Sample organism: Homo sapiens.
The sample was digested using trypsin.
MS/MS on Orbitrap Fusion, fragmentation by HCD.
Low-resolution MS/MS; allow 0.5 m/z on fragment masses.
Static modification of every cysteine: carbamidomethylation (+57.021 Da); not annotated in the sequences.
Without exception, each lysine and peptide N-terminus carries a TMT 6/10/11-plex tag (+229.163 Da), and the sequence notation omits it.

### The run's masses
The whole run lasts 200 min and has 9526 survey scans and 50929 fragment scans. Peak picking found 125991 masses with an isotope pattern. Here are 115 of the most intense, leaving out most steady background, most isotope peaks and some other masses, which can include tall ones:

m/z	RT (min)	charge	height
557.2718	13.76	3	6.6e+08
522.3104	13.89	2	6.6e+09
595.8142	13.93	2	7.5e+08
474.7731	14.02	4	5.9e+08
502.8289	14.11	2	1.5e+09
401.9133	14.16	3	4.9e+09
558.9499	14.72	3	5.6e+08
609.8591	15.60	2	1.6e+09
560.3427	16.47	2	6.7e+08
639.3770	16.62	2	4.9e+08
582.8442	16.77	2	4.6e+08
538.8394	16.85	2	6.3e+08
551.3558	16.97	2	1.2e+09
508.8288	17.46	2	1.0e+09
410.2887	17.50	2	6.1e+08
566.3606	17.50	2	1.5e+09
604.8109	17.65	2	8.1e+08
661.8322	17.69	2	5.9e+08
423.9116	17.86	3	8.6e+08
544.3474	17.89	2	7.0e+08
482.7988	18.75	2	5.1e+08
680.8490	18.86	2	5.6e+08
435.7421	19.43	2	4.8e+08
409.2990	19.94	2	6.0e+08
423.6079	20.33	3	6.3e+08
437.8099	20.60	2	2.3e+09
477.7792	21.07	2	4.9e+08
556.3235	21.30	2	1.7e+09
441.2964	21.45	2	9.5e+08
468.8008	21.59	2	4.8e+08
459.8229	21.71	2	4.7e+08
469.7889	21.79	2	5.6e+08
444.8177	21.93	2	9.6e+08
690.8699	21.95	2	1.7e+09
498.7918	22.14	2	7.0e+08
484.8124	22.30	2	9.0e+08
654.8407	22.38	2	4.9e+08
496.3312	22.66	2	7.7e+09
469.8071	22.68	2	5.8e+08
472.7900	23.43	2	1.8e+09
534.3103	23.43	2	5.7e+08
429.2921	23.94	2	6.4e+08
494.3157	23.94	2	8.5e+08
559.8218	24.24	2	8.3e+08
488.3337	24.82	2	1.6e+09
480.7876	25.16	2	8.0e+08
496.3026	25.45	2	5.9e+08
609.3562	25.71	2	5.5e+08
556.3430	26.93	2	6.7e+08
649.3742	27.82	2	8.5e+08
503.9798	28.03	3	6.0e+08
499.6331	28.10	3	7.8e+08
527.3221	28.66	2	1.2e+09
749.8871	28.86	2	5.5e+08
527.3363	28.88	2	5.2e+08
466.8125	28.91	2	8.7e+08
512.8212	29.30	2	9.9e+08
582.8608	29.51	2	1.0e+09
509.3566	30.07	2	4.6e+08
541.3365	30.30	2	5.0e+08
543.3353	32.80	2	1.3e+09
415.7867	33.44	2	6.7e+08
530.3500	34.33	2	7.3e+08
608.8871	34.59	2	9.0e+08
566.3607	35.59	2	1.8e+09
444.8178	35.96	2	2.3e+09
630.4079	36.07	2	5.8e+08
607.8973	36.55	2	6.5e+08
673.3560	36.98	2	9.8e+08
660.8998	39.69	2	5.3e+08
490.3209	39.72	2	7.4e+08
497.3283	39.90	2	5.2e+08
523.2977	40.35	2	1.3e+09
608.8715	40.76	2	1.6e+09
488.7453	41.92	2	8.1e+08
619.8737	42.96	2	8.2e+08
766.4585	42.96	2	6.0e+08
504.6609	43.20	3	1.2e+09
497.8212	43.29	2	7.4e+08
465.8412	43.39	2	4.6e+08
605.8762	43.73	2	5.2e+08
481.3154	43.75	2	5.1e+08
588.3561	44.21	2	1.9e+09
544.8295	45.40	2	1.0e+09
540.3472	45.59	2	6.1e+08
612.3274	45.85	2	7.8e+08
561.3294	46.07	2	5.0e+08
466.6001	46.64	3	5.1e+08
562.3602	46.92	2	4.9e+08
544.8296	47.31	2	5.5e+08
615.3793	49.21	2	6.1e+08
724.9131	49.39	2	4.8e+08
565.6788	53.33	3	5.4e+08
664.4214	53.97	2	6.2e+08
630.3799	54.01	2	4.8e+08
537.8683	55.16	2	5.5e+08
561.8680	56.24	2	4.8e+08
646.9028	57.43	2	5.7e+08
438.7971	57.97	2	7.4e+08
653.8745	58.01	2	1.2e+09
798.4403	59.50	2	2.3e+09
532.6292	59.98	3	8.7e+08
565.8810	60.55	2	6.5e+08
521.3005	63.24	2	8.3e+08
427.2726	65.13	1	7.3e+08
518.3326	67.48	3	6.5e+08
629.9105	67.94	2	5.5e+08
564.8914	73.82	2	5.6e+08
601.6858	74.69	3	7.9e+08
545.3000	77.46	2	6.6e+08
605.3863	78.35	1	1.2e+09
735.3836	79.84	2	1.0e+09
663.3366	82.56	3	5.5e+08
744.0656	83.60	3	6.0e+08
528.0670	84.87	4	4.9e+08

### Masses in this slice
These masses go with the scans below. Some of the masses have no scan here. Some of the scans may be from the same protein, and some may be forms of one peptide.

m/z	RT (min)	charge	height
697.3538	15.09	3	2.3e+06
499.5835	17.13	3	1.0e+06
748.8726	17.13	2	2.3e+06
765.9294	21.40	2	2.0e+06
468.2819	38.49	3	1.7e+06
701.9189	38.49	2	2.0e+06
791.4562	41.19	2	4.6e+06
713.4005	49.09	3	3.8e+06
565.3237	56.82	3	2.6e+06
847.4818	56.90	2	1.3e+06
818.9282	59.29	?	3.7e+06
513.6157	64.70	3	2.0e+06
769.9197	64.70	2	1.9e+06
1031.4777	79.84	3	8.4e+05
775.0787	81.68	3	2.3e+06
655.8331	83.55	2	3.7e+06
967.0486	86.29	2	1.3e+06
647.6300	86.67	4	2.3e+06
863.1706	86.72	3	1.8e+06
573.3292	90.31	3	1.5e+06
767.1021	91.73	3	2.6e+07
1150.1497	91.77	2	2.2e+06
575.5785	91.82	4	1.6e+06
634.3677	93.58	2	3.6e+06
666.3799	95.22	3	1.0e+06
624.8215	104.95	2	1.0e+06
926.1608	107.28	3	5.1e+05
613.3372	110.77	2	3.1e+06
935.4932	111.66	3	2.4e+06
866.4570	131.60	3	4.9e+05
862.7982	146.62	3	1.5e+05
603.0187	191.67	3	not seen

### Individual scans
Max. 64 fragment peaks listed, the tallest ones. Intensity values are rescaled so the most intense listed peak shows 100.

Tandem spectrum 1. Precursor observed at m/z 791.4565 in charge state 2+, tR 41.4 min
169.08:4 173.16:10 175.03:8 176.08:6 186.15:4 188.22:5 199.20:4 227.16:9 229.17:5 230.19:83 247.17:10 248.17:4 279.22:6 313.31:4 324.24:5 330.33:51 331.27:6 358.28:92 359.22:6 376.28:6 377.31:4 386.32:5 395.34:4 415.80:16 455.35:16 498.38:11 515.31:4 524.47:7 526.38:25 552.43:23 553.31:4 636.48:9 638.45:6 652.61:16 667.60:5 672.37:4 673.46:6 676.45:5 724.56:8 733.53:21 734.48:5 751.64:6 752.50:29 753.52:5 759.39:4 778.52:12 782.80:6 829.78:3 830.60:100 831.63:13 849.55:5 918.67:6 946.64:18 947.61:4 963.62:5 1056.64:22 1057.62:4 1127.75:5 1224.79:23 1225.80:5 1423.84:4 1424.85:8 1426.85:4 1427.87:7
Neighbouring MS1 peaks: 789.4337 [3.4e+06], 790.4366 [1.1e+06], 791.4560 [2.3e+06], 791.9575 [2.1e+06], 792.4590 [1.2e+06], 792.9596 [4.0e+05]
Candidate: QPAPEPPKPY
Probability: 99%
Assigned peaks: {"y2": 279.22, "a1": 330.33, "b1": 358.28, "b1 isotope": 359.22, "y5^2+": 415.80, "b2": 455.35, "a3": 498.38, "b3": 526.38, "y3": 636.48, "b8^2+": 652.61, "a5": 724.56, "y4": 733.53, "b5": 752.50, "b5 isotope": 753.52, "y5": 830.60, "y5 isotope": 831.63, "b6": 849.55, "a7": 918.67, "b7": 946.64, "b7 isotope": 947.61, "y7": 1056.64, "y7 isotope": 1057.62, "y8": 1127.75, "y9": 1224.79, "y9 isotope": 1225.80}

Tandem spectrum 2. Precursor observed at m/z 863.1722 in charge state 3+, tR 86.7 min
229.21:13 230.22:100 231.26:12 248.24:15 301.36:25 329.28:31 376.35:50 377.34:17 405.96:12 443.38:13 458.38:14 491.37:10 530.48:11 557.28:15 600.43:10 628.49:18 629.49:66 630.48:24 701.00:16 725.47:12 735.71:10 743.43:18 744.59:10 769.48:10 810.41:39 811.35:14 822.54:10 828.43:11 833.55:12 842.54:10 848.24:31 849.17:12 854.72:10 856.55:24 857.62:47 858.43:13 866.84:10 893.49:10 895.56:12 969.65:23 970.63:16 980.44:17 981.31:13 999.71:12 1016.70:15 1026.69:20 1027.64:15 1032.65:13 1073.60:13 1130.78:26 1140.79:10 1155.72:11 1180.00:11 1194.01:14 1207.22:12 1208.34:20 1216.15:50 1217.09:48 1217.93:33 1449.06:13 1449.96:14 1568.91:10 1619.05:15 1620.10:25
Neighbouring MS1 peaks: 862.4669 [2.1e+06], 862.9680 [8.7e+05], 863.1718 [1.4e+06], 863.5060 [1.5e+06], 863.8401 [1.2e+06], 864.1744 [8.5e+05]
Candidate: VNNAS(fo)LIGLGYTQTLRPGVK
Probability: 90%
Assigned peaks: {"a1": 301.36, "b1": 329.28, "y1": 376.35, "y1 isotope": 377.34, "b2": 443.38, "y2-NH3": 458.38, "b3": 557.28, "a4": 600.43, "b4": 628.49, "y4": 629.49, "y4 isotope": 630.48, "b5": 743.43, "b5 isotope": 744.59, "y13^2+": 810.41, "b6": 856.55, "y14^2+": 866.84, "b7": 969.65, "b7 isotope": 970.63, "b16^2+ or y16^2+": 980.44, "y7": 999.71, "b8": 1026.69, "b8 isotope": 1027.64, "y18^2+": 1073.60, "y13": 1619.05}

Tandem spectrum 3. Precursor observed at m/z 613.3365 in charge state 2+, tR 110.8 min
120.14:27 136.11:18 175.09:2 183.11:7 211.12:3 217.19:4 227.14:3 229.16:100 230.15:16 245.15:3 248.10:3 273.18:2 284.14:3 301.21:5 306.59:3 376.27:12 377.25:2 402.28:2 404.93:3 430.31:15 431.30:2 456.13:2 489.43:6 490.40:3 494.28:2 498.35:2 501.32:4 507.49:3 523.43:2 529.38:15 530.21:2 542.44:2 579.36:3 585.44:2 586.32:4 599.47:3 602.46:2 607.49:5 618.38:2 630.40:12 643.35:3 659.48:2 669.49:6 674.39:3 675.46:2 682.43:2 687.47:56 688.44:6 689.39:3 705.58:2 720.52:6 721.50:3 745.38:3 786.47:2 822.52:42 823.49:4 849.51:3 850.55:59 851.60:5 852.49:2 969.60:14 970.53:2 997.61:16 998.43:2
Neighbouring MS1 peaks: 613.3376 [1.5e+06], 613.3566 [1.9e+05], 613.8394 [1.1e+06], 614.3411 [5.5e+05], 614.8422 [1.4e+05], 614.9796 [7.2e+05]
Candidate: AEVTGYFPL
Probability: 99%
Assigned peaks: {"imm. F": 120.14, "imm. Y": 136.11, "y2-H2O": 211.12, "y2": 229.16, "b1": 301.21, "y3": 376.27, "y3 isotope": 377.25, "a2": 402.28, "b2": 430.31, "b2 isotope": 431.30, "a3": 501.32, "b3": 529.38, "b3 isotope": 530.21, "a4": 602.46, "b4": 630.40, "a5": 659.48, "b5-H2O": 669.49, "b5": 687.47, "b5 isotope": 688.44, "a6": 822.52, "b6": 850.55, "b6 isotope": 851.60, "a7": 969.60, "b7": 997.61, "b7 isotope": 998.43}

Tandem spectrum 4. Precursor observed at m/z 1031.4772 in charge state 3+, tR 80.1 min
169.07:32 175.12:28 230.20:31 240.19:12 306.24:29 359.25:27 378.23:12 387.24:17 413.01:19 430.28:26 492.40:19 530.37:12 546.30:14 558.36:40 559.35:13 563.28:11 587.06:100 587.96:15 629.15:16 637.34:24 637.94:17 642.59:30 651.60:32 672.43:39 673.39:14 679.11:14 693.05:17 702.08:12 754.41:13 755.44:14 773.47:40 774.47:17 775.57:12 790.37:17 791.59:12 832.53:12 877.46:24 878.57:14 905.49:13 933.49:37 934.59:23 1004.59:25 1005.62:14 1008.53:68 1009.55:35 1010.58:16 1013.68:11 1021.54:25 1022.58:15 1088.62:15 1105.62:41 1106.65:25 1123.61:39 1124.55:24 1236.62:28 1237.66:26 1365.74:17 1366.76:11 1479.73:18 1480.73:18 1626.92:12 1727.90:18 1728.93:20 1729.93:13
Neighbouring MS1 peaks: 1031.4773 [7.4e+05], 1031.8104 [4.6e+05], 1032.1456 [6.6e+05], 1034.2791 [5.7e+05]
Candidate: EAQNTCAM(ox)LTTFNEIDMSNIQEMR
Probability: 90%
Assigned peaks: {"y1": 175.12, "y2": 306.24, "b1": 359.25, "b2": 430.28, "a3": 530.37, "y4-NH3": 546.30, "b3": 558.36, "b3 isotope": 559.35, "y4": 563.28, "b4": 672.43, "b4 isotope": 673.39, "b5-H2O": 755.44, "b5": 773.47, "b5 isotope": 774.47, "y6": 790.37, "y7": 877.46, "y7 isotope": 878.57, "a6": 905.49, "b6": 933.49, "b6 isotope": 934.59, "b7": 1004.59, "b7 isotope": 1005.62, "y8": 1008.53, "y8 isotope": 1009.55, "y9": 1123.61, "y9 isotope": 1124.55, "y10": 1236.62, "y10 isotope": 1237.66, "y11 or b10": 1365.74, "y12": 1479.73, "y12 isotope": 1480.73, "y13": 1626.92, "y14 or b13": 1727.90}

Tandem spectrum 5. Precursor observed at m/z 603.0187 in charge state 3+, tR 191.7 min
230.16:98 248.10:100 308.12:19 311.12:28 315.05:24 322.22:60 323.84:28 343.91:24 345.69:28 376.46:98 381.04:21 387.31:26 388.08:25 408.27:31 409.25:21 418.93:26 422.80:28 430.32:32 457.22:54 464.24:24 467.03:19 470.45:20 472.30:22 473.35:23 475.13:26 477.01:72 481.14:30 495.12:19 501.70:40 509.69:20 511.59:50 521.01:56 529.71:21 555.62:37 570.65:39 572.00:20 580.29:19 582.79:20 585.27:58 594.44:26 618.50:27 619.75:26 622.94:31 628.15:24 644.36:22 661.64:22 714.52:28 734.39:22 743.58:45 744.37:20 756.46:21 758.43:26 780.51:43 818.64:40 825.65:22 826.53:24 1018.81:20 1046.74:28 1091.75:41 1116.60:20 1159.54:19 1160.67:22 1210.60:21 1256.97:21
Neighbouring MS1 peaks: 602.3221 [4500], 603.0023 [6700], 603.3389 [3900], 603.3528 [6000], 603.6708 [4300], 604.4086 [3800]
Candidate: no confident match

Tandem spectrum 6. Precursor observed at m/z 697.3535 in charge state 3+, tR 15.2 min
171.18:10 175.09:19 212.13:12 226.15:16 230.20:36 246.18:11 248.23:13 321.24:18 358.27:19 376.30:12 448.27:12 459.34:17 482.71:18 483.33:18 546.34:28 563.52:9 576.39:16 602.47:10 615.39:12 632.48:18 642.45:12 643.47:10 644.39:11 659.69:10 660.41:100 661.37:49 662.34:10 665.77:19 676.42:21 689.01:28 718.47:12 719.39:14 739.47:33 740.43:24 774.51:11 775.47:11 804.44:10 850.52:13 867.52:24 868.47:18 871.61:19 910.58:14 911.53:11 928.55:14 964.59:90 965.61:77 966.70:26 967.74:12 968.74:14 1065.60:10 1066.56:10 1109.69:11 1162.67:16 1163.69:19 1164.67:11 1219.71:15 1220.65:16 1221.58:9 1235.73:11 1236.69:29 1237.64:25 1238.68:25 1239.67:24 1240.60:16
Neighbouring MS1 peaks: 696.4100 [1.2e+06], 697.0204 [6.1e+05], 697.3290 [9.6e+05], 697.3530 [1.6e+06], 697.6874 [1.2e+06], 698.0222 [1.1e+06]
Candidate: QTSNPNGPTPQYQTTAR
Probability: 99%
Assigned peaks: {"y1": 175.09, "b2^2+": 230.20, "y2": 246.18, "b1": 358.27, "y4": 448.27, "b2": 459.34, "y8^2+": 482.71, "b3": 546.34, "y5": 576.39, "b4-H2O": 642.45, "b4": 660.41, "b4 isotope": 661.37, "b11^2+": 676.42, "y6": 739.47, "y7-NH3": 850.52, "y7": 867.52, "b6": 871.61, "b7": 928.55, "y8": 964.59, "y9": 1065.60, "y10": 1162.67, "y11": 1219.71}

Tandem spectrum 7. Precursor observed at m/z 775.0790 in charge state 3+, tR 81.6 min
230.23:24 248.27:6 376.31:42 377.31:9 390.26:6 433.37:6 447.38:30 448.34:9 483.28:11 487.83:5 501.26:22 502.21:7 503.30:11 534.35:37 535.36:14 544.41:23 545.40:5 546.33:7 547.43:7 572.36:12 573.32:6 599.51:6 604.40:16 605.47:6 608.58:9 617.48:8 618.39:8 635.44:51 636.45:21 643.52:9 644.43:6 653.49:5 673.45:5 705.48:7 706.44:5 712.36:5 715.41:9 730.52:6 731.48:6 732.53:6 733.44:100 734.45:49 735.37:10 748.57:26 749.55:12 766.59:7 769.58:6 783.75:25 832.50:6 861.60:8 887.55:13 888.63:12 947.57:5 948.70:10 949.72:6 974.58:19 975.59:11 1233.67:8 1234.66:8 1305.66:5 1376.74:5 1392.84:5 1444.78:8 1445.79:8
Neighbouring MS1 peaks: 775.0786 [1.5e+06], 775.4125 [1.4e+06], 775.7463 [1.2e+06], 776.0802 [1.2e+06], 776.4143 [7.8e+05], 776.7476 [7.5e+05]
Candidate: CLTEPGSGSDAASLLTSAK
Probability: 99%
Assigned peaks: {"y1": 376.31, "y1 isotope": 377.31, "b1": 390.26, "y2": 447.38, "y2 isotope": 448.34, "b2": 503.30, "y3": 534.35, "y3 isotope": 535.36, "b3": 604.40, "b3 isotope": 605.47, "b10-H2O^2+": 608.58, "b10^2+ or y4-H2O": 617.48, "y4": 635.44, "y4 isotope": 636.45, "a4": 705.48, "b4-H2O": 715.41, "y5-H2O": 730.52, "y5-NH3": 731.48, "b4": 733.44, "b4 isotope": 734.45, "y5": 748.57, "y5 isotope": 749.55, "y6": 861.60, "b6": 887.55, "y7": 948.70, "y7 isotope": 949.72, "b7": 974.58, "b7 isotope": 975.59, "b10": 1233.67, "b13-H2O": 1444.78, "b13-H2O isotope": 1445.79}

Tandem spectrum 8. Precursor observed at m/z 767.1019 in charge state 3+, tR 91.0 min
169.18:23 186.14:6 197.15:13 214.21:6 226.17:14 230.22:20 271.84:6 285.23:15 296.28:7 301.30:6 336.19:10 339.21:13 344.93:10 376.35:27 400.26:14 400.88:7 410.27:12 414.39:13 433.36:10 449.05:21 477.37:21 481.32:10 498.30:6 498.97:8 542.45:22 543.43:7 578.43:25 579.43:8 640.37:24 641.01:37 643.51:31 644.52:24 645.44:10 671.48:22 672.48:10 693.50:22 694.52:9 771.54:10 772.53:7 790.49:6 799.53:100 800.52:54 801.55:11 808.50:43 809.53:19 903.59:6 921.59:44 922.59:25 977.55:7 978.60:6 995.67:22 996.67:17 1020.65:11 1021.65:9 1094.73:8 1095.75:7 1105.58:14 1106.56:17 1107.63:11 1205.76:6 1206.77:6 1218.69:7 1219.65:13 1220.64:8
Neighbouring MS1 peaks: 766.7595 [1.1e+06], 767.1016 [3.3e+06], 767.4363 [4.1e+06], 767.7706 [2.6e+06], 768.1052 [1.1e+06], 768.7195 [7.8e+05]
Candidate: ALQEQPVVNAVIDDTTK
Probability: 99%
Assigned peaks: {"b3^2+": 271.84, "b1": 301.30, "y1": 376.35, "b5^2+": 400.26, "b2": 414.39, "y2": 477.37, "b3": 542.45, "b3 isotope": 543.43, "y3": 578.43, "y3 isotope": 579.43, "b10^2+": 640.37, "a4": 643.51, "b4": 671.48, "b4 isotope": 672.48, "y4": 693.50, "y4 isotope": 694.52, "a5": 771.54, "y5-H2O": 790.49, "b5": 799.53, "b5 isotope": 800.52, "y5": 808.50, "y5 isotope": 809.53, "y6": 921.59, "y6 isotope": 922.59, "b7-H2O": 977.55, "b7": 995.67, "b7 isotope": 996.67, "y7": 1020.65, "y7 isotope": 1021.65, "b8": 1094.73, "y9": 1205.76}

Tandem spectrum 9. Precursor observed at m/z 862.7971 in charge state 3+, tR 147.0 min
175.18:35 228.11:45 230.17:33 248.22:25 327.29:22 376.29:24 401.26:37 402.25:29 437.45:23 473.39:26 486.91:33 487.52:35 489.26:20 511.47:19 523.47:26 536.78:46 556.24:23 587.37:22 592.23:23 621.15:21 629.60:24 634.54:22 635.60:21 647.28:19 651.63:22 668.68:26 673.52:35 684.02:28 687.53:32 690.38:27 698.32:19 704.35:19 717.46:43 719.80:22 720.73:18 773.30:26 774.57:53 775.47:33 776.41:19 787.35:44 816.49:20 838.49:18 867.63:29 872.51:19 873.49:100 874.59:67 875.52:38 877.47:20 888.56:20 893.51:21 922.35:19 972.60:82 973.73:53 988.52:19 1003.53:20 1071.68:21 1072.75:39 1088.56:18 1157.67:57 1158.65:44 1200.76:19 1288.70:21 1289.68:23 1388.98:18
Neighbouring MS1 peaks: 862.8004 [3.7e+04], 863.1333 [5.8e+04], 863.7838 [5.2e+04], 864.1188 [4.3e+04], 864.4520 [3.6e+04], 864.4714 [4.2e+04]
Candidate: ATLSDGVVVQVMGLLSNSGQPER
Probability: 99%
Assigned peaks: {"y1": 175.18, "y3": 401.26, "a3": 487.52, "y6": 673.52, "b5": 717.46, "b6": 774.57, "b6 isotope": 775.47, "y7": 787.35, "b7": 873.49, "b8": 972.60, "b8 isotope": 973.73, "b9": 1071.68, "y11": 1157.67, "y11 isotope": 1158.65, "y12": 1288.70}

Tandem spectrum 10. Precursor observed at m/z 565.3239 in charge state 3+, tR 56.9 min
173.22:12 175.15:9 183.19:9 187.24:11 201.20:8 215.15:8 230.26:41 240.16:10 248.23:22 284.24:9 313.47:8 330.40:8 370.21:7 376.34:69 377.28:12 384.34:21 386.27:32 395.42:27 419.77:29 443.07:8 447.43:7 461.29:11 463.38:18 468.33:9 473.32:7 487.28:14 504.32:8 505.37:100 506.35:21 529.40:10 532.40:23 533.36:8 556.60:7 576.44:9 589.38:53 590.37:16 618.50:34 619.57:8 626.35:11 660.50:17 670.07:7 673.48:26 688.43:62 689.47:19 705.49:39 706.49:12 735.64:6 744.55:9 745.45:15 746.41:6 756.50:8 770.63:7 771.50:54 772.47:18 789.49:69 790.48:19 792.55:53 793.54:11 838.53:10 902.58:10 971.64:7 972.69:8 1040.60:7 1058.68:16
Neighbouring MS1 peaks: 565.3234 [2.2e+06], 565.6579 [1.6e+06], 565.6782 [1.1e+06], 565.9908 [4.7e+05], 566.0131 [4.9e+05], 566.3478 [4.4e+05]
Candidate: CAAGVTISSIEK
Probability: 99%
Assigned peaks: {"y1": 376.34, "y1 isotope": 377.28, "b6-H2O^2+": 386.27, "b6^2+": 395.42, "b2": 461.29, "a3": 504.32, "y2": 505.37, "y2 isotope": 506.35, "b3": 532.40, "b3 isotope": 533.36, "b4": 589.38, "b4 isotope": 590.37, "y3": 618.50, "y3 isotope": 619.57, "b5": 688.43, "b5 isotope": 689.47, "y4": 705.49, "y4 isotope": 706.49, "b6-H2O": 771.50, "b6-H2O isotope": 772.47, "b6": 789.49, "b6 isotope": 790.48, "y5": 792.55, "y5 isotope": 793.54, "b7": 902.58, "b8-H2O": 971.64}

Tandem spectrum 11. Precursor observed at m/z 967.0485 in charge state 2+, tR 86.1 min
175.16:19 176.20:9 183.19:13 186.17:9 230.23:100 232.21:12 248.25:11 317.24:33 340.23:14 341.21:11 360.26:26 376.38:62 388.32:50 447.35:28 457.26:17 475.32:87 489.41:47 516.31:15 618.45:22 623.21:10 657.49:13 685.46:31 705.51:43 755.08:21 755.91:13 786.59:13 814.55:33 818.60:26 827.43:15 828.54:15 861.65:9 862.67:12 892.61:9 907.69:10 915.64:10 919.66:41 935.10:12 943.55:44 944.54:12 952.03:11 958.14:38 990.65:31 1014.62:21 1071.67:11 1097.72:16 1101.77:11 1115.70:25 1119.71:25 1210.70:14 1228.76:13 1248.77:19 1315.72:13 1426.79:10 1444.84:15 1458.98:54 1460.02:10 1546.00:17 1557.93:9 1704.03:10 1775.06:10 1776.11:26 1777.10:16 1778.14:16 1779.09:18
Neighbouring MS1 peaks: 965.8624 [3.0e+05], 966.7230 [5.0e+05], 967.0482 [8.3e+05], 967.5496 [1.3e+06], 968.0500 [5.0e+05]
Candidate: SASPLEEATLSELK
Probability: 99%
Assigned peaks: {"b1": 317.24, "a2": 360.26, "y1": 376.38, "b2": 388.32, "a3": 447.35, "b3-H2O": 457.26, "b3": 475.32, "y2": 489.41, "y3": 618.45, "a5": 657.49, "b5": 685.46, "y4": 705.51, "a6": 786.59, "b6": 814.55, "y5": 818.60, "y6": 919.66, "b7": 943.55, "b7 isotope": 944.54, "precursor-H2O^2+": 958.14, "y7": 990.65, "b8": 1014.62, "b9-H2O": 1097.72, "y8-H2O": 1101.77, "b9": 1115.70, "y8": 1119.71, "b10-H2O": 1210.70, "b10": 1228.76, "y9": 1248.77, "b11": 1315.72, "b12-H2O": 1426.79, "b12": 1444.84, "y11": 1458.98, "y11 isotope": 1460.02, "y12": 1546.00, "b13": 1557.93}

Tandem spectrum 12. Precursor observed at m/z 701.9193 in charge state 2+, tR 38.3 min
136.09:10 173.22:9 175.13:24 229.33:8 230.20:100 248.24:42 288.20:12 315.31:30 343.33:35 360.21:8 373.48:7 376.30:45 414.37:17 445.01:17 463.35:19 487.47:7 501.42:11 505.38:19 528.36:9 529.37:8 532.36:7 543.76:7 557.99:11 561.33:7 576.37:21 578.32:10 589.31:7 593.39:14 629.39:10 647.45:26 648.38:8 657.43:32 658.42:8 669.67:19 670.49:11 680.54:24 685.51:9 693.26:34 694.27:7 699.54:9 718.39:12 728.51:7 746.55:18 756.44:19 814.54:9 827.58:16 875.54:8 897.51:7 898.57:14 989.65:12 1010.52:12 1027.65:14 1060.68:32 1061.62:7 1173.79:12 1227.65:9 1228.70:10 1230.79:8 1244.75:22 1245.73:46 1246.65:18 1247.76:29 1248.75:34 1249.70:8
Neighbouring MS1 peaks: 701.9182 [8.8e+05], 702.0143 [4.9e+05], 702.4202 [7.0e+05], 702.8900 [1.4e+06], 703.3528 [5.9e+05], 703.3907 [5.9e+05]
Candidate: IANEVAAEK
Probability: 99%
Assigned peaks: {"a1": 315.31, "b1": 343.33, "y1": 376.30, "b2": 414.37, "y2-H2O": 487.47, "y2": 505.38, "b3": 528.36, "y3": 576.37, "y4-H2O or a4": 629.39, "y4": 647.45, "y4 isotope": 648.38, "b4": 657.43, "b4 isotope": 658.42, "precursor-H2O^2+": 693.26, "y5": 746.55, "b5": 756.44, "b6": 827.58, "y6": 875.54, "b7": 898.57, "y7": 989.65, "b8-NH3": 1010.52, "b8": 1027.65, "y8": 1060.68, "y8 isotope": 1061.62}

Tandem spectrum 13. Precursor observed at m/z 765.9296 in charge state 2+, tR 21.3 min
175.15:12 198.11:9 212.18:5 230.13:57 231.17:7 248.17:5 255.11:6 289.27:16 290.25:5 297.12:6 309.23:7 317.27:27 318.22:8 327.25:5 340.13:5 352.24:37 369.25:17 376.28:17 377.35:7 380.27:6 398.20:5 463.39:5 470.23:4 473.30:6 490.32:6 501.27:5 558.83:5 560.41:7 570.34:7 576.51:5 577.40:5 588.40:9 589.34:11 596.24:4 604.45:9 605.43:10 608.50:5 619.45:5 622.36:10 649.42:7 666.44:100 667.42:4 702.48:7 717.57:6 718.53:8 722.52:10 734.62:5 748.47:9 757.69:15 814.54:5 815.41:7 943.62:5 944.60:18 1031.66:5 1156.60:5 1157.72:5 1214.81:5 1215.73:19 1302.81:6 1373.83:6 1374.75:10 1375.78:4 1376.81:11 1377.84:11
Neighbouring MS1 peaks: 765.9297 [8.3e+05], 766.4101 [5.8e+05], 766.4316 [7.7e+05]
Candidate: SPSSPELNNK
Probability: 99%
Assigned peaks: {"a1": 289.27, "b1": 317.27, "y1": 376.28, "y2": 490.32, "b3": 501.27, "a4": 560.41, "b4-H2O": 570.34, "b4": 588.40, "y3": 604.45, "y4": 717.57, "b6": 814.54, "y6": 943.62, "y9": 1214.81}

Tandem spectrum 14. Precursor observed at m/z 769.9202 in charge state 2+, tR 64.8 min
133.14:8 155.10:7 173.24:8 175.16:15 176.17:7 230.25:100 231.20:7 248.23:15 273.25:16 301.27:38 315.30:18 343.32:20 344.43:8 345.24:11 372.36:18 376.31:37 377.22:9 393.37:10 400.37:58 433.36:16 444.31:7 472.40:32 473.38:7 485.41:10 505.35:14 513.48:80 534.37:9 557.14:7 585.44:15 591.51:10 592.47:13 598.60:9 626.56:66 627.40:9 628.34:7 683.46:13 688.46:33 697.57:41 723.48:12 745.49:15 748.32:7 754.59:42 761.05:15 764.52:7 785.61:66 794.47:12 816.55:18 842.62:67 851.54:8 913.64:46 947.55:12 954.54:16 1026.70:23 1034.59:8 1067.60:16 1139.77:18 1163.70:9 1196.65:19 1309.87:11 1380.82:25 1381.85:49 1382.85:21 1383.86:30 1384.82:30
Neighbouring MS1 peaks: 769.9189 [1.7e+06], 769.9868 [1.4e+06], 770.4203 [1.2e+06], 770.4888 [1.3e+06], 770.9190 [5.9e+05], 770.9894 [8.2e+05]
Candidate: IELCAMSEK
Probability: 99%
Assigned peaks: {"a1": 315.30, "b1": 343.32, "y1": 376.31, "y1 isotope": 377.22, "a2": 444.31, "b2": 472.40, "b2 isotope": 473.38, "y2": 505.35, "y7^2+": 534.37, "b3": 585.44, "y3": 592.47, "y4": 723.48, "b4": 745.49, "precursor-H2O^2+": 761.05, "y5": 794.47, "b5": 816.55, "b6": 947.55, "y6": 954.54, "b7": 1034.59, "y7": 1067.60, "b8": 1163.70, "y8": 1196.65}

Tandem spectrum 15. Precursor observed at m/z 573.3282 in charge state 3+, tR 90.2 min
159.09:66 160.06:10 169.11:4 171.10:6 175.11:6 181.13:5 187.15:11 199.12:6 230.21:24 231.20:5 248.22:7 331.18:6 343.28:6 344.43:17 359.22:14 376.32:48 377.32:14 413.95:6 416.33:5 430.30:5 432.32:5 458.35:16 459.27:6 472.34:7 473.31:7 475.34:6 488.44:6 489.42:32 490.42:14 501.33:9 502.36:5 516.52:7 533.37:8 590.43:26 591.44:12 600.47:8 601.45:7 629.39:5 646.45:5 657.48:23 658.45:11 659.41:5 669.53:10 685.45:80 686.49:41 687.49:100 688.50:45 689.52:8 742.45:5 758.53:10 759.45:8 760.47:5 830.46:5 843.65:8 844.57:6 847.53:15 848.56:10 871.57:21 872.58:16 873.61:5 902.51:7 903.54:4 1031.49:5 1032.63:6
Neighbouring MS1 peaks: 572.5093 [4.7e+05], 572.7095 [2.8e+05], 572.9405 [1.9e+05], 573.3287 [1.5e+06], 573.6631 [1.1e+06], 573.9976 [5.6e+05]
Candidate: EVNLWCPTLK
Probability: 99%
Assigned peaks: {"imm. W": 159.09, "a1": 331.18, "y4^2+": 344.43, "b1": 359.22, "y1": 376.32, "y1 isotope": 377.32, "a2": 430.30, "b2": 458.35, "b2 isotope": 459.27, "y2-NH3": 472.34, "y2": 489.42, "y2 isotope": 490.42, "b6^2+": 516.52, "y3": 590.43, "y3 isotope": 591.44, "a4": 657.48, "y4-H2O": 669.53, "b4": 685.45, "b4 isotope": 686.49, "y4": 687.49, "y4 isotope": 688.50, "y5-NH3": 830.46, "y5": 847.53, "b5": 871.57, "b6": 1031.49}

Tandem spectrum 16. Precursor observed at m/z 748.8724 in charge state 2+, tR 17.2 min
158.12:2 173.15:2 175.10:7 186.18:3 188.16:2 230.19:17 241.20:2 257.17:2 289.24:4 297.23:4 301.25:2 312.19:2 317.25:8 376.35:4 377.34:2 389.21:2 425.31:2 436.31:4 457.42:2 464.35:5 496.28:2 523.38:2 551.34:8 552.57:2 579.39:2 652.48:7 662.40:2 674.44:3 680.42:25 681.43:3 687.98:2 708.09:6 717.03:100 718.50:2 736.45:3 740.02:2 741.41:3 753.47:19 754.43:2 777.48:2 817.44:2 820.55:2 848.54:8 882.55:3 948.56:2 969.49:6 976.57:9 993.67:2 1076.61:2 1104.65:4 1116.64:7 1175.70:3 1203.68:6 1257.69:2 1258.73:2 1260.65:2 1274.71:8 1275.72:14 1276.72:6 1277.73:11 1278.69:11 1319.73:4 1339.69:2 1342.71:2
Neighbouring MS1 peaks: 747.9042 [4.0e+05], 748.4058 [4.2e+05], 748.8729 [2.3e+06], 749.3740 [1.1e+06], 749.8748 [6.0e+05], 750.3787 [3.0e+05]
Candidate: SFSEPAQQAM(ox)R
Probability: 99%
Assigned peaks: {"y1-NH3": 158.12, "y1": 175.10, "a1": 289.24, "b1": 317.25, "a2": 436.31, "b2": 464.35, "a3": 523.38, "b3": 551.34, "a4": 652.48, "b4-H2O": 662.40, "b4": 680.42, "b4 isotope": 681.43, "precursor-H2O^2+": 740.02, "b5": 777.48, "y7": 817.44, "b6": 848.54, "a7": 948.56, "b7": 976.57, "a8": 1076.61, "b8": 1104.65, "b9": 1175.70}

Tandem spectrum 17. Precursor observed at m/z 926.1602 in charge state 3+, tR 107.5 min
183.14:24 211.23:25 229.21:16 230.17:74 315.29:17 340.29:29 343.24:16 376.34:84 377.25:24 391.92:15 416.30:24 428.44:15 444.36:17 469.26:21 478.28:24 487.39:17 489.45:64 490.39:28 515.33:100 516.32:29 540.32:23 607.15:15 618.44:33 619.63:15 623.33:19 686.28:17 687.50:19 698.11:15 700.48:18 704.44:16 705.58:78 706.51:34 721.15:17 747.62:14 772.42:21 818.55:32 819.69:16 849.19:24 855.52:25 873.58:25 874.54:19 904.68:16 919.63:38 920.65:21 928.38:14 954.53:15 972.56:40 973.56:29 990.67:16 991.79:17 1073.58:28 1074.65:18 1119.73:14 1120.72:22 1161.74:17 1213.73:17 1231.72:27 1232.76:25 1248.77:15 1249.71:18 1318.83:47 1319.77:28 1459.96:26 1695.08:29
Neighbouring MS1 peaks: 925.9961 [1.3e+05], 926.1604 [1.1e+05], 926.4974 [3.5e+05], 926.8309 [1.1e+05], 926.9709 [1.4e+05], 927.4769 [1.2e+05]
Compared with scan 11, this peptide measures about 843.38 Da heavier. The peaks in common include scan 11's y2, y3, y4, y5, y6, y7, y8 and y9. Moved by the same mass: scan 11's b2 to 1231.72 (b10 here), b3 to 1318.83 (b11 here).
Candidate: GEVPCTVTSASPLEEATLSELK
Probability: 99%
Assigned peaks: {"y1": 376.34, "y1 isotope": 377.25, "b2": 416.30, "a3": 487.39, "y2": 489.45, "y2 isotope": 490.39, "b3": 515.33, "b3 isotope": 516.32, "y3": 618.44, "y3 isotope": 619.63, "y4-H2O": 687.50, "y4": 705.58, "y4 isotope": 706.51, "y11-H2O^2+": 721.15, "b5": 772.42, "y5": 818.55, "y5 isotope": 819.69, "b6-H2O": 855.52, "b6": 873.58, "y6": 919.63, "y6 isotope": 920.65, "b7-H2O": 954.53, "b7": 972.56, "b7 isotope": 973.56, "y7": 990.67, "b8": 1073.58, "b8 isotope": 1074.65, "y8": 1119.73, "b10-H2O": 1213.73, "b10": 1231.72, "b10 isotope": 1232.76, "y9": 1248.77, "b11": 1318.83, "b11 isotope": 1319.77}

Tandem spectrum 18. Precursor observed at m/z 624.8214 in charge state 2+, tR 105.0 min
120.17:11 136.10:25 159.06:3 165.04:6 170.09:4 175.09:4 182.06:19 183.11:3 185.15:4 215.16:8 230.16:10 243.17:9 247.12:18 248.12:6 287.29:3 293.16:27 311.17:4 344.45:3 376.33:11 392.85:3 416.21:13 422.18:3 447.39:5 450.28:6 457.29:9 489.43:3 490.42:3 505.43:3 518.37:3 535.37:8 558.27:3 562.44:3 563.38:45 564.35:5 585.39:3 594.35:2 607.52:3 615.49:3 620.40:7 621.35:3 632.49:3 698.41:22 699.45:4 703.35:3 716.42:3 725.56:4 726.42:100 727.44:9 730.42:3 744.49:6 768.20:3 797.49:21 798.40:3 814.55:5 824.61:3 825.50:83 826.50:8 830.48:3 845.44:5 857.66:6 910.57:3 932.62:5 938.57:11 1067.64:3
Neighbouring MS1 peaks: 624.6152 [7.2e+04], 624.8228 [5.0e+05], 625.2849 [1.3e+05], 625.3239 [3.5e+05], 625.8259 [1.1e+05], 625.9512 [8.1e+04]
Candidate: GEFYVIEY
Probability: 99%
Assigned peaks: {"imm. F": 120.17, "imm. Y": 136.10, "y1": 182.06, "b1": 287.29, "y2-H2O": 293.16, "y2": 311.17, "b2": 416.21, "a3": 535.37, "b3": 563.38, "b3 isotope": 564.35, "a4": 698.41, "b4": 726.42, "b4 isotope": 727.44, "a5": 797.49, "b5": 825.50, "b5 isotope": 826.50, "a6": 910.57, "b6": 938.57, "b7": 1067.64}

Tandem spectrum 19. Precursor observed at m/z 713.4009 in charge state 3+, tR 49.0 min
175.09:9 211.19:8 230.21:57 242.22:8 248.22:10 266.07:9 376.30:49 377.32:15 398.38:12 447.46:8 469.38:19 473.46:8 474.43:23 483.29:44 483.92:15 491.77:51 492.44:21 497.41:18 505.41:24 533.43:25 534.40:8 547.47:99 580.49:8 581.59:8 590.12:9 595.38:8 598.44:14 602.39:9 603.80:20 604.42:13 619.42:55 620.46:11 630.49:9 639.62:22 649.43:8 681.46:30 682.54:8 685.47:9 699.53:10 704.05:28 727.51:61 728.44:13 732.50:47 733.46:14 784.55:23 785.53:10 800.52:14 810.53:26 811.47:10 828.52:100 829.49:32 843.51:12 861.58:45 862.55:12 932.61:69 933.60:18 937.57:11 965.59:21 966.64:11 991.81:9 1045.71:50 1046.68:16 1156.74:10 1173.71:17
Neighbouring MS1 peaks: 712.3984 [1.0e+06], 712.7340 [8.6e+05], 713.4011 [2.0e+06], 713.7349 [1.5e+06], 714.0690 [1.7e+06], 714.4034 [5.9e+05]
Candidate: PAVTETHQLAELNEK
Probability: 99%
Assigned peaks: {"y1": 376.30, "y1 isotope": 377.32, "b2": 398.38, "a3": 469.38, "b7-H2O^2+": 474.43, "b7^2+": 483.29, "b3": 497.41, "y2": 505.41, "b8^2+": 547.47, "b4-H2O": 580.49, "b4": 598.44, "y3-NH3": 602.39, "b9^2+": 603.80, "y3": 619.42, "y3 isotope": 620.46, "b10-H2O^2+": 630.49, "b10^2+": 639.62, "a5": 699.53, "b11^2+": 704.05, "b5": 727.51, "b5 isotope": 728.44, "y4": 732.50, "y4 isotope": 733.46, "a6": 800.52, "b6-H2O": 810.53, "b6-H2O isotope": 811.47, "b6": 828.52, "b6 isotope": 829.49, "y5-H2O": 843.51, "y5": 861.58, "y5 isotope": 862.55, "y6": 932.61, "y6 isotope": 933.60, "b7": 965.59, "b7 isotope": 966.64, "y7": 1045.71, "y7 isotope": 1046.68, "y8-NH3": 1156.74, "y8": 1173.71}

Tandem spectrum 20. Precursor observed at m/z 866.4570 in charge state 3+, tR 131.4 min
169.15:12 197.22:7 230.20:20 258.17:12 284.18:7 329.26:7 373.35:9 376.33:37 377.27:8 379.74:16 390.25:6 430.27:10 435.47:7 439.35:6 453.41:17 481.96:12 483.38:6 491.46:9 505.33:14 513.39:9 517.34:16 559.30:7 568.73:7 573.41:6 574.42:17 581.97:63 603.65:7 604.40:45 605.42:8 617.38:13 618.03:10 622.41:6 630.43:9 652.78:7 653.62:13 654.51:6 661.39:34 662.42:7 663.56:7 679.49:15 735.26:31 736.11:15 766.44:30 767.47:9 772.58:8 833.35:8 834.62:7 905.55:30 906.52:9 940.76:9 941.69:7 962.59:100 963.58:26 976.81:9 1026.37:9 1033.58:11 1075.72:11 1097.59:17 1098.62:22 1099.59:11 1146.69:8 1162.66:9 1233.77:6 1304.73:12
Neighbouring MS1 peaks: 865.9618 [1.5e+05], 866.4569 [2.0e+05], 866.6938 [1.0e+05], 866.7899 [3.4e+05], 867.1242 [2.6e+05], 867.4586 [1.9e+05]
Candidate: GSMVGPFQEAAFALPVSGMDK
Probability: 90%
Assigned peaks: {"y1": 376.33, "y1 isotope": 377.27, "b6^2+": 379.74, "b7^2+": 453.41, "y7^2+": 481.96, "y2": 491.46, "b3": 505.33, "b8^2+": 517.34, "b9^2+": 581.97, "b4": 604.40, "b10^2+": 617.38, "y3": 622.41, "b11^2+": 652.78, "b5": 661.39, "y4": 679.49, "y5": 766.44, "y5 isotope": 767.47, "b7": 905.55, "b7 isotope": 906.52, "y7": 962.59, "y7 isotope": 963.58, "b8": 1033.58, "y8": 1075.72, "y9": 1146.69, "b9": 1162.66, "b10": 1233.77, "b11": 1304.73}

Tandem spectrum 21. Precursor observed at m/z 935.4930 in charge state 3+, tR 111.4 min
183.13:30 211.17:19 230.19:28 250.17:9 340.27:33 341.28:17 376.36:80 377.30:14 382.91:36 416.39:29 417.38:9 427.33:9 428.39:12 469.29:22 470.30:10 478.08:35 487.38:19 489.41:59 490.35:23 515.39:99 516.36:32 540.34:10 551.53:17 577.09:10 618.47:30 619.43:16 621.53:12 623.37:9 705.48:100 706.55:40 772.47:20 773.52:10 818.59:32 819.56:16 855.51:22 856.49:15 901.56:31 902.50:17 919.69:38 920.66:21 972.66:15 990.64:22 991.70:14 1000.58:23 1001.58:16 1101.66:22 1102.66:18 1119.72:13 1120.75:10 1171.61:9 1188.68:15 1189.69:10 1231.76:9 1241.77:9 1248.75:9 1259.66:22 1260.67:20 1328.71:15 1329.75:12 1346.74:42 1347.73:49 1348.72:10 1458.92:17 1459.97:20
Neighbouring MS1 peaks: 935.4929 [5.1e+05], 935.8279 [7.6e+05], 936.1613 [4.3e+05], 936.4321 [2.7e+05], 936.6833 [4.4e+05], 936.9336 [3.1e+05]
Candidate: GEVPCTVT(fo)SASPLEEATLSELK
Probability: 40%
Competing matches: GEVPCT(fo)VTSASPLEEATLSELK [40%]; GEVPCTVTS(fo)ASPLEEATLSELK [10%]
Assigned peaks (top candidate): {"y1": 376.36, "y1 isotope": 377.30, "b2": 416.39, "b2 isotope": 417.38, "a3": 487.38, "y2": 489.41, "y2 isotope": 490.35, "b3": 515.39, "b3 isotope": 516.36, "b8^2+ or y8-H2O^2+": 551.53, "y3": 618.47, "y3 isotope": 619.43, "y4": 705.48, "y4 isotope": 706.55, "b5": 772.47, "y5": 818.59, "y5 isotope": 819.56, "b6-H2O": 855.51, "b6-H2O isotope": 856.49, "y6": 919.69, "y6 isotope": 920.66, "b7 or y7-H2O": 972.66, "y7": 990.64, "y7 isotope": 991.70, "b8": 1101.66, "y8": 1119.72, "y8 isotope": 1120.75, "b9": 1188.68, "b9 isotope": 1189.69, "b10-H2O": 1241.77, "y9": 1248.75, "b10": 1259.66, "b10 isotope": 1260.67, "b11-H2O": 1328.71, "b11-H2O isotope": 1329.75, "b11": 1346.74, "y11": 1458.92}

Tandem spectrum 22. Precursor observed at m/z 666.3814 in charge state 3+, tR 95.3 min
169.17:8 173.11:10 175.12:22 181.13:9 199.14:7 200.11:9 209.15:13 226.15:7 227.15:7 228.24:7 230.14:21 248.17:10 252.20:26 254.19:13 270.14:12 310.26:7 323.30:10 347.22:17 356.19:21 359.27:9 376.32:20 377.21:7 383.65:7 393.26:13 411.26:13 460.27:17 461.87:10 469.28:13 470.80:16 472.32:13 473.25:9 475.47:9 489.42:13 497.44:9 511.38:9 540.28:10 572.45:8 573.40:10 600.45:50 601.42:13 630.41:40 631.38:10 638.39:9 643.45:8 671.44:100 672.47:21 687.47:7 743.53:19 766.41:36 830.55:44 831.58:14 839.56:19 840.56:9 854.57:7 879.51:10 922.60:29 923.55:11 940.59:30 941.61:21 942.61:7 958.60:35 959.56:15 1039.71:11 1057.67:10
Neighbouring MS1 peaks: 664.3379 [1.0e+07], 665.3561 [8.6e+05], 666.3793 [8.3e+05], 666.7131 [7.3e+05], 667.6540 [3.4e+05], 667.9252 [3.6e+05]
Candidate: ELQAPATVQSLGLLGDR
Probability: 99%
Assigned peaks: {"y1": 175.12, "y3": 347.22, "b1": 359.27, "y4": 460.27, "y9-H2O^2+ or b7^2+": 470.80, "b2": 472.32, "b8-H2O^2+": 511.38, "a3": 572.45, "y5": 573.40, "b3": 600.45, "b3 isotope": 601.42, "y6": 630.41, "y6 isotope": 631.38, "a4": 643.45, "b4": 671.44, "b4 isotope": 672.47, "y7": 743.53, "y8": 830.55, "y8 isotope": 831.58, "b6": 839.56, "b6 isotope": 840.56, "b15^2+": 854.57, "b7-H2O": 922.60, "b7": 940.59, "b7 isotope": 941.61, "y9": 958.60, "y9 isotope": 959.56, "b8": 1039.71, "y10": 1057.67}

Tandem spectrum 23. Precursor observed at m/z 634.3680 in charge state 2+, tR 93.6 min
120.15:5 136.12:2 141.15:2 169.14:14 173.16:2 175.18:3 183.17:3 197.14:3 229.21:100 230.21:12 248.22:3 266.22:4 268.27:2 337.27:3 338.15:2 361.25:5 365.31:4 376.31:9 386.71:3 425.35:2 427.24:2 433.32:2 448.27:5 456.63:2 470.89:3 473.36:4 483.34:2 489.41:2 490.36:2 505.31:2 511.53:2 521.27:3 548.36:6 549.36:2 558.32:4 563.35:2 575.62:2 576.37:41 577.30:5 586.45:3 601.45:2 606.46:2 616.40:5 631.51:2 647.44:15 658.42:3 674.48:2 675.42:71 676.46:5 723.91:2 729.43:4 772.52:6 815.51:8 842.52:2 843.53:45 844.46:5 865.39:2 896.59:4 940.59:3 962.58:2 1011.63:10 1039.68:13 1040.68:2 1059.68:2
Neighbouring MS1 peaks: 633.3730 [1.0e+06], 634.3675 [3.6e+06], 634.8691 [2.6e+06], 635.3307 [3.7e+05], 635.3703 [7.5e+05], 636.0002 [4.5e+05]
Candidate: MSQVPAPVPL
Probability: 99%
Assigned peaks: {"y2": 229.21, "b1": 361.25, "y4": 425.35, "b2": 448.27, "a3": 548.36, "b3-H2O": 558.32, "b3": 576.37, "b3 isotope": 577.30, "a4": 647.44, "b4-NH3": 658.42, "b4": 675.42, "b4 isotope": 676.46, "b5": 772.52, "a6": 815.51, "b6": 843.53, "b6 isotope": 844.46, "b7": 940.59, "a8": 1011.63, "b8": 1039.68, "b8 isotope": 1040.68}

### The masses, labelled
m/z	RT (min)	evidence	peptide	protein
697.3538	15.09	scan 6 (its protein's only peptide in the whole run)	QTSNPNGPTPQYQTTAR	PKP4 (rests on one peptide)
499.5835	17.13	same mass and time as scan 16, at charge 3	SFSEPAQQAM(ox)R	GAA
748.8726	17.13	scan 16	SFSEPAQQAM(ox)R	GAA
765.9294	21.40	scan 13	SPSSPELNNK	SRRM2
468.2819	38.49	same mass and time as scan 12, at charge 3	IANEVAAEK	GPD1L
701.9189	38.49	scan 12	IANEVAAEK	GPD1L
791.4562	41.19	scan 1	QPAPEPPKPY	SRRM2
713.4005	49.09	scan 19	PAVTETHQLAELNEK	SRRM2
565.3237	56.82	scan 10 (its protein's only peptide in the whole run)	CAAGVTISSIEK	PYCR1 (rests on one peptide)
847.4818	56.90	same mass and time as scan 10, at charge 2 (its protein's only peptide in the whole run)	CAAGVTISSIEK	PYCR1 (rests on one peptide)
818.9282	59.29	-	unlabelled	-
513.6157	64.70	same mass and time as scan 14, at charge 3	IELCAMSEK	SMARCAD1
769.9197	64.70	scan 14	IELCAMSEK	SMARCAD1
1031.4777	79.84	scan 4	EAQNTCAM(ox)LTTFNEIDMSNIQEMR	DLST
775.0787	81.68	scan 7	CLTEPGSGSDAASLLTSAK	ACAD8
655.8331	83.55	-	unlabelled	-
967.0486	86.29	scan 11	SASPLEEATLSELK	ATP5PO
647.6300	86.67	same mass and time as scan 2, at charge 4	VNNAS(fo)LIGLGYTQTLRPGVK	VDAC3
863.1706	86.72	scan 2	VNNAS(fo)LIGLGYTQTLRPGVK	VDAC3
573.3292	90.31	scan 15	EVNLWCPTLK	SMARCAD1
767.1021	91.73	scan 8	ALQEQPVVNAVIDDTTK	DLST
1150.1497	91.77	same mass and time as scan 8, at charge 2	ALQEQPVVNAVIDDTTK	DLST
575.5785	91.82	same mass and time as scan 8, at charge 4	ALQEQPVVNAVIDDTTK	DLST
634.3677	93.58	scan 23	MSQVPAPVPL	SRRM2
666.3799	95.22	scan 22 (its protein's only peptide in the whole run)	ELQAPATVQSLGLLGDR	CDC42BPG (rests on one peptide)
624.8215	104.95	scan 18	GEFYVIEY	FXR1 (or a close relative)
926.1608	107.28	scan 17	GEVPCTVTSASPLEEATLSELK	ATP5PO
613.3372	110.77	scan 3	AEVTGYFPL	GAA
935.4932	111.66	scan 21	GEVPCTVT(fo)SASPLEEATLSELK (site uncertain)	ATP5PO
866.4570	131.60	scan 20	GSMVGPFQEAAFALPVSGMDK	-
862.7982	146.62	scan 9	ATLSDGVVVQVMGLLSNSGQPER	G3BP2
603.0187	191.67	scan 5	unlabelled	-

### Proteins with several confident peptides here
- Scans 1, 13, 19 and 23: 4 peptides of Serine/arginine repetitive matrix protein 2 (SRRM2, Q9UQ35). These scans cover residues 116-130, 162-171, 1499-1508 and 2208-2217 of its 2752 residues.
- Scans 3 and 16: 2 peptides of Lysosomal alpha-glucosidase (GAA, P10253). These scans cover residues 686-696 and 761-769 of its 952 residues.
- Scans 4 and 8: 2 peptides of Dihydrolipoyllysine-residue succinyltransferase component of 2-oxoglutarate dehydrogenase complex, mitochondrial (DLST, P36957). These scans cover residues 240-263 and 291-307 of its 453 residues.
- Scans 11, 17 and 21: 2 peptides of ATP synthase peripheral stalk subunit OSCP, mitochondrial (ATP5PO, P48047). These scans cover residues 137-158 of its 213 residues.
- Scans 14 and 15: 2 peptides of SWI/SNF-related matrix-associated actin-dependent regulator of chromatin subfamily A containing DEAD/H box 1 (SMARCAD1, Q9H4L7). These scans cover residues 563-572 and 738-746 of its 1026 residues.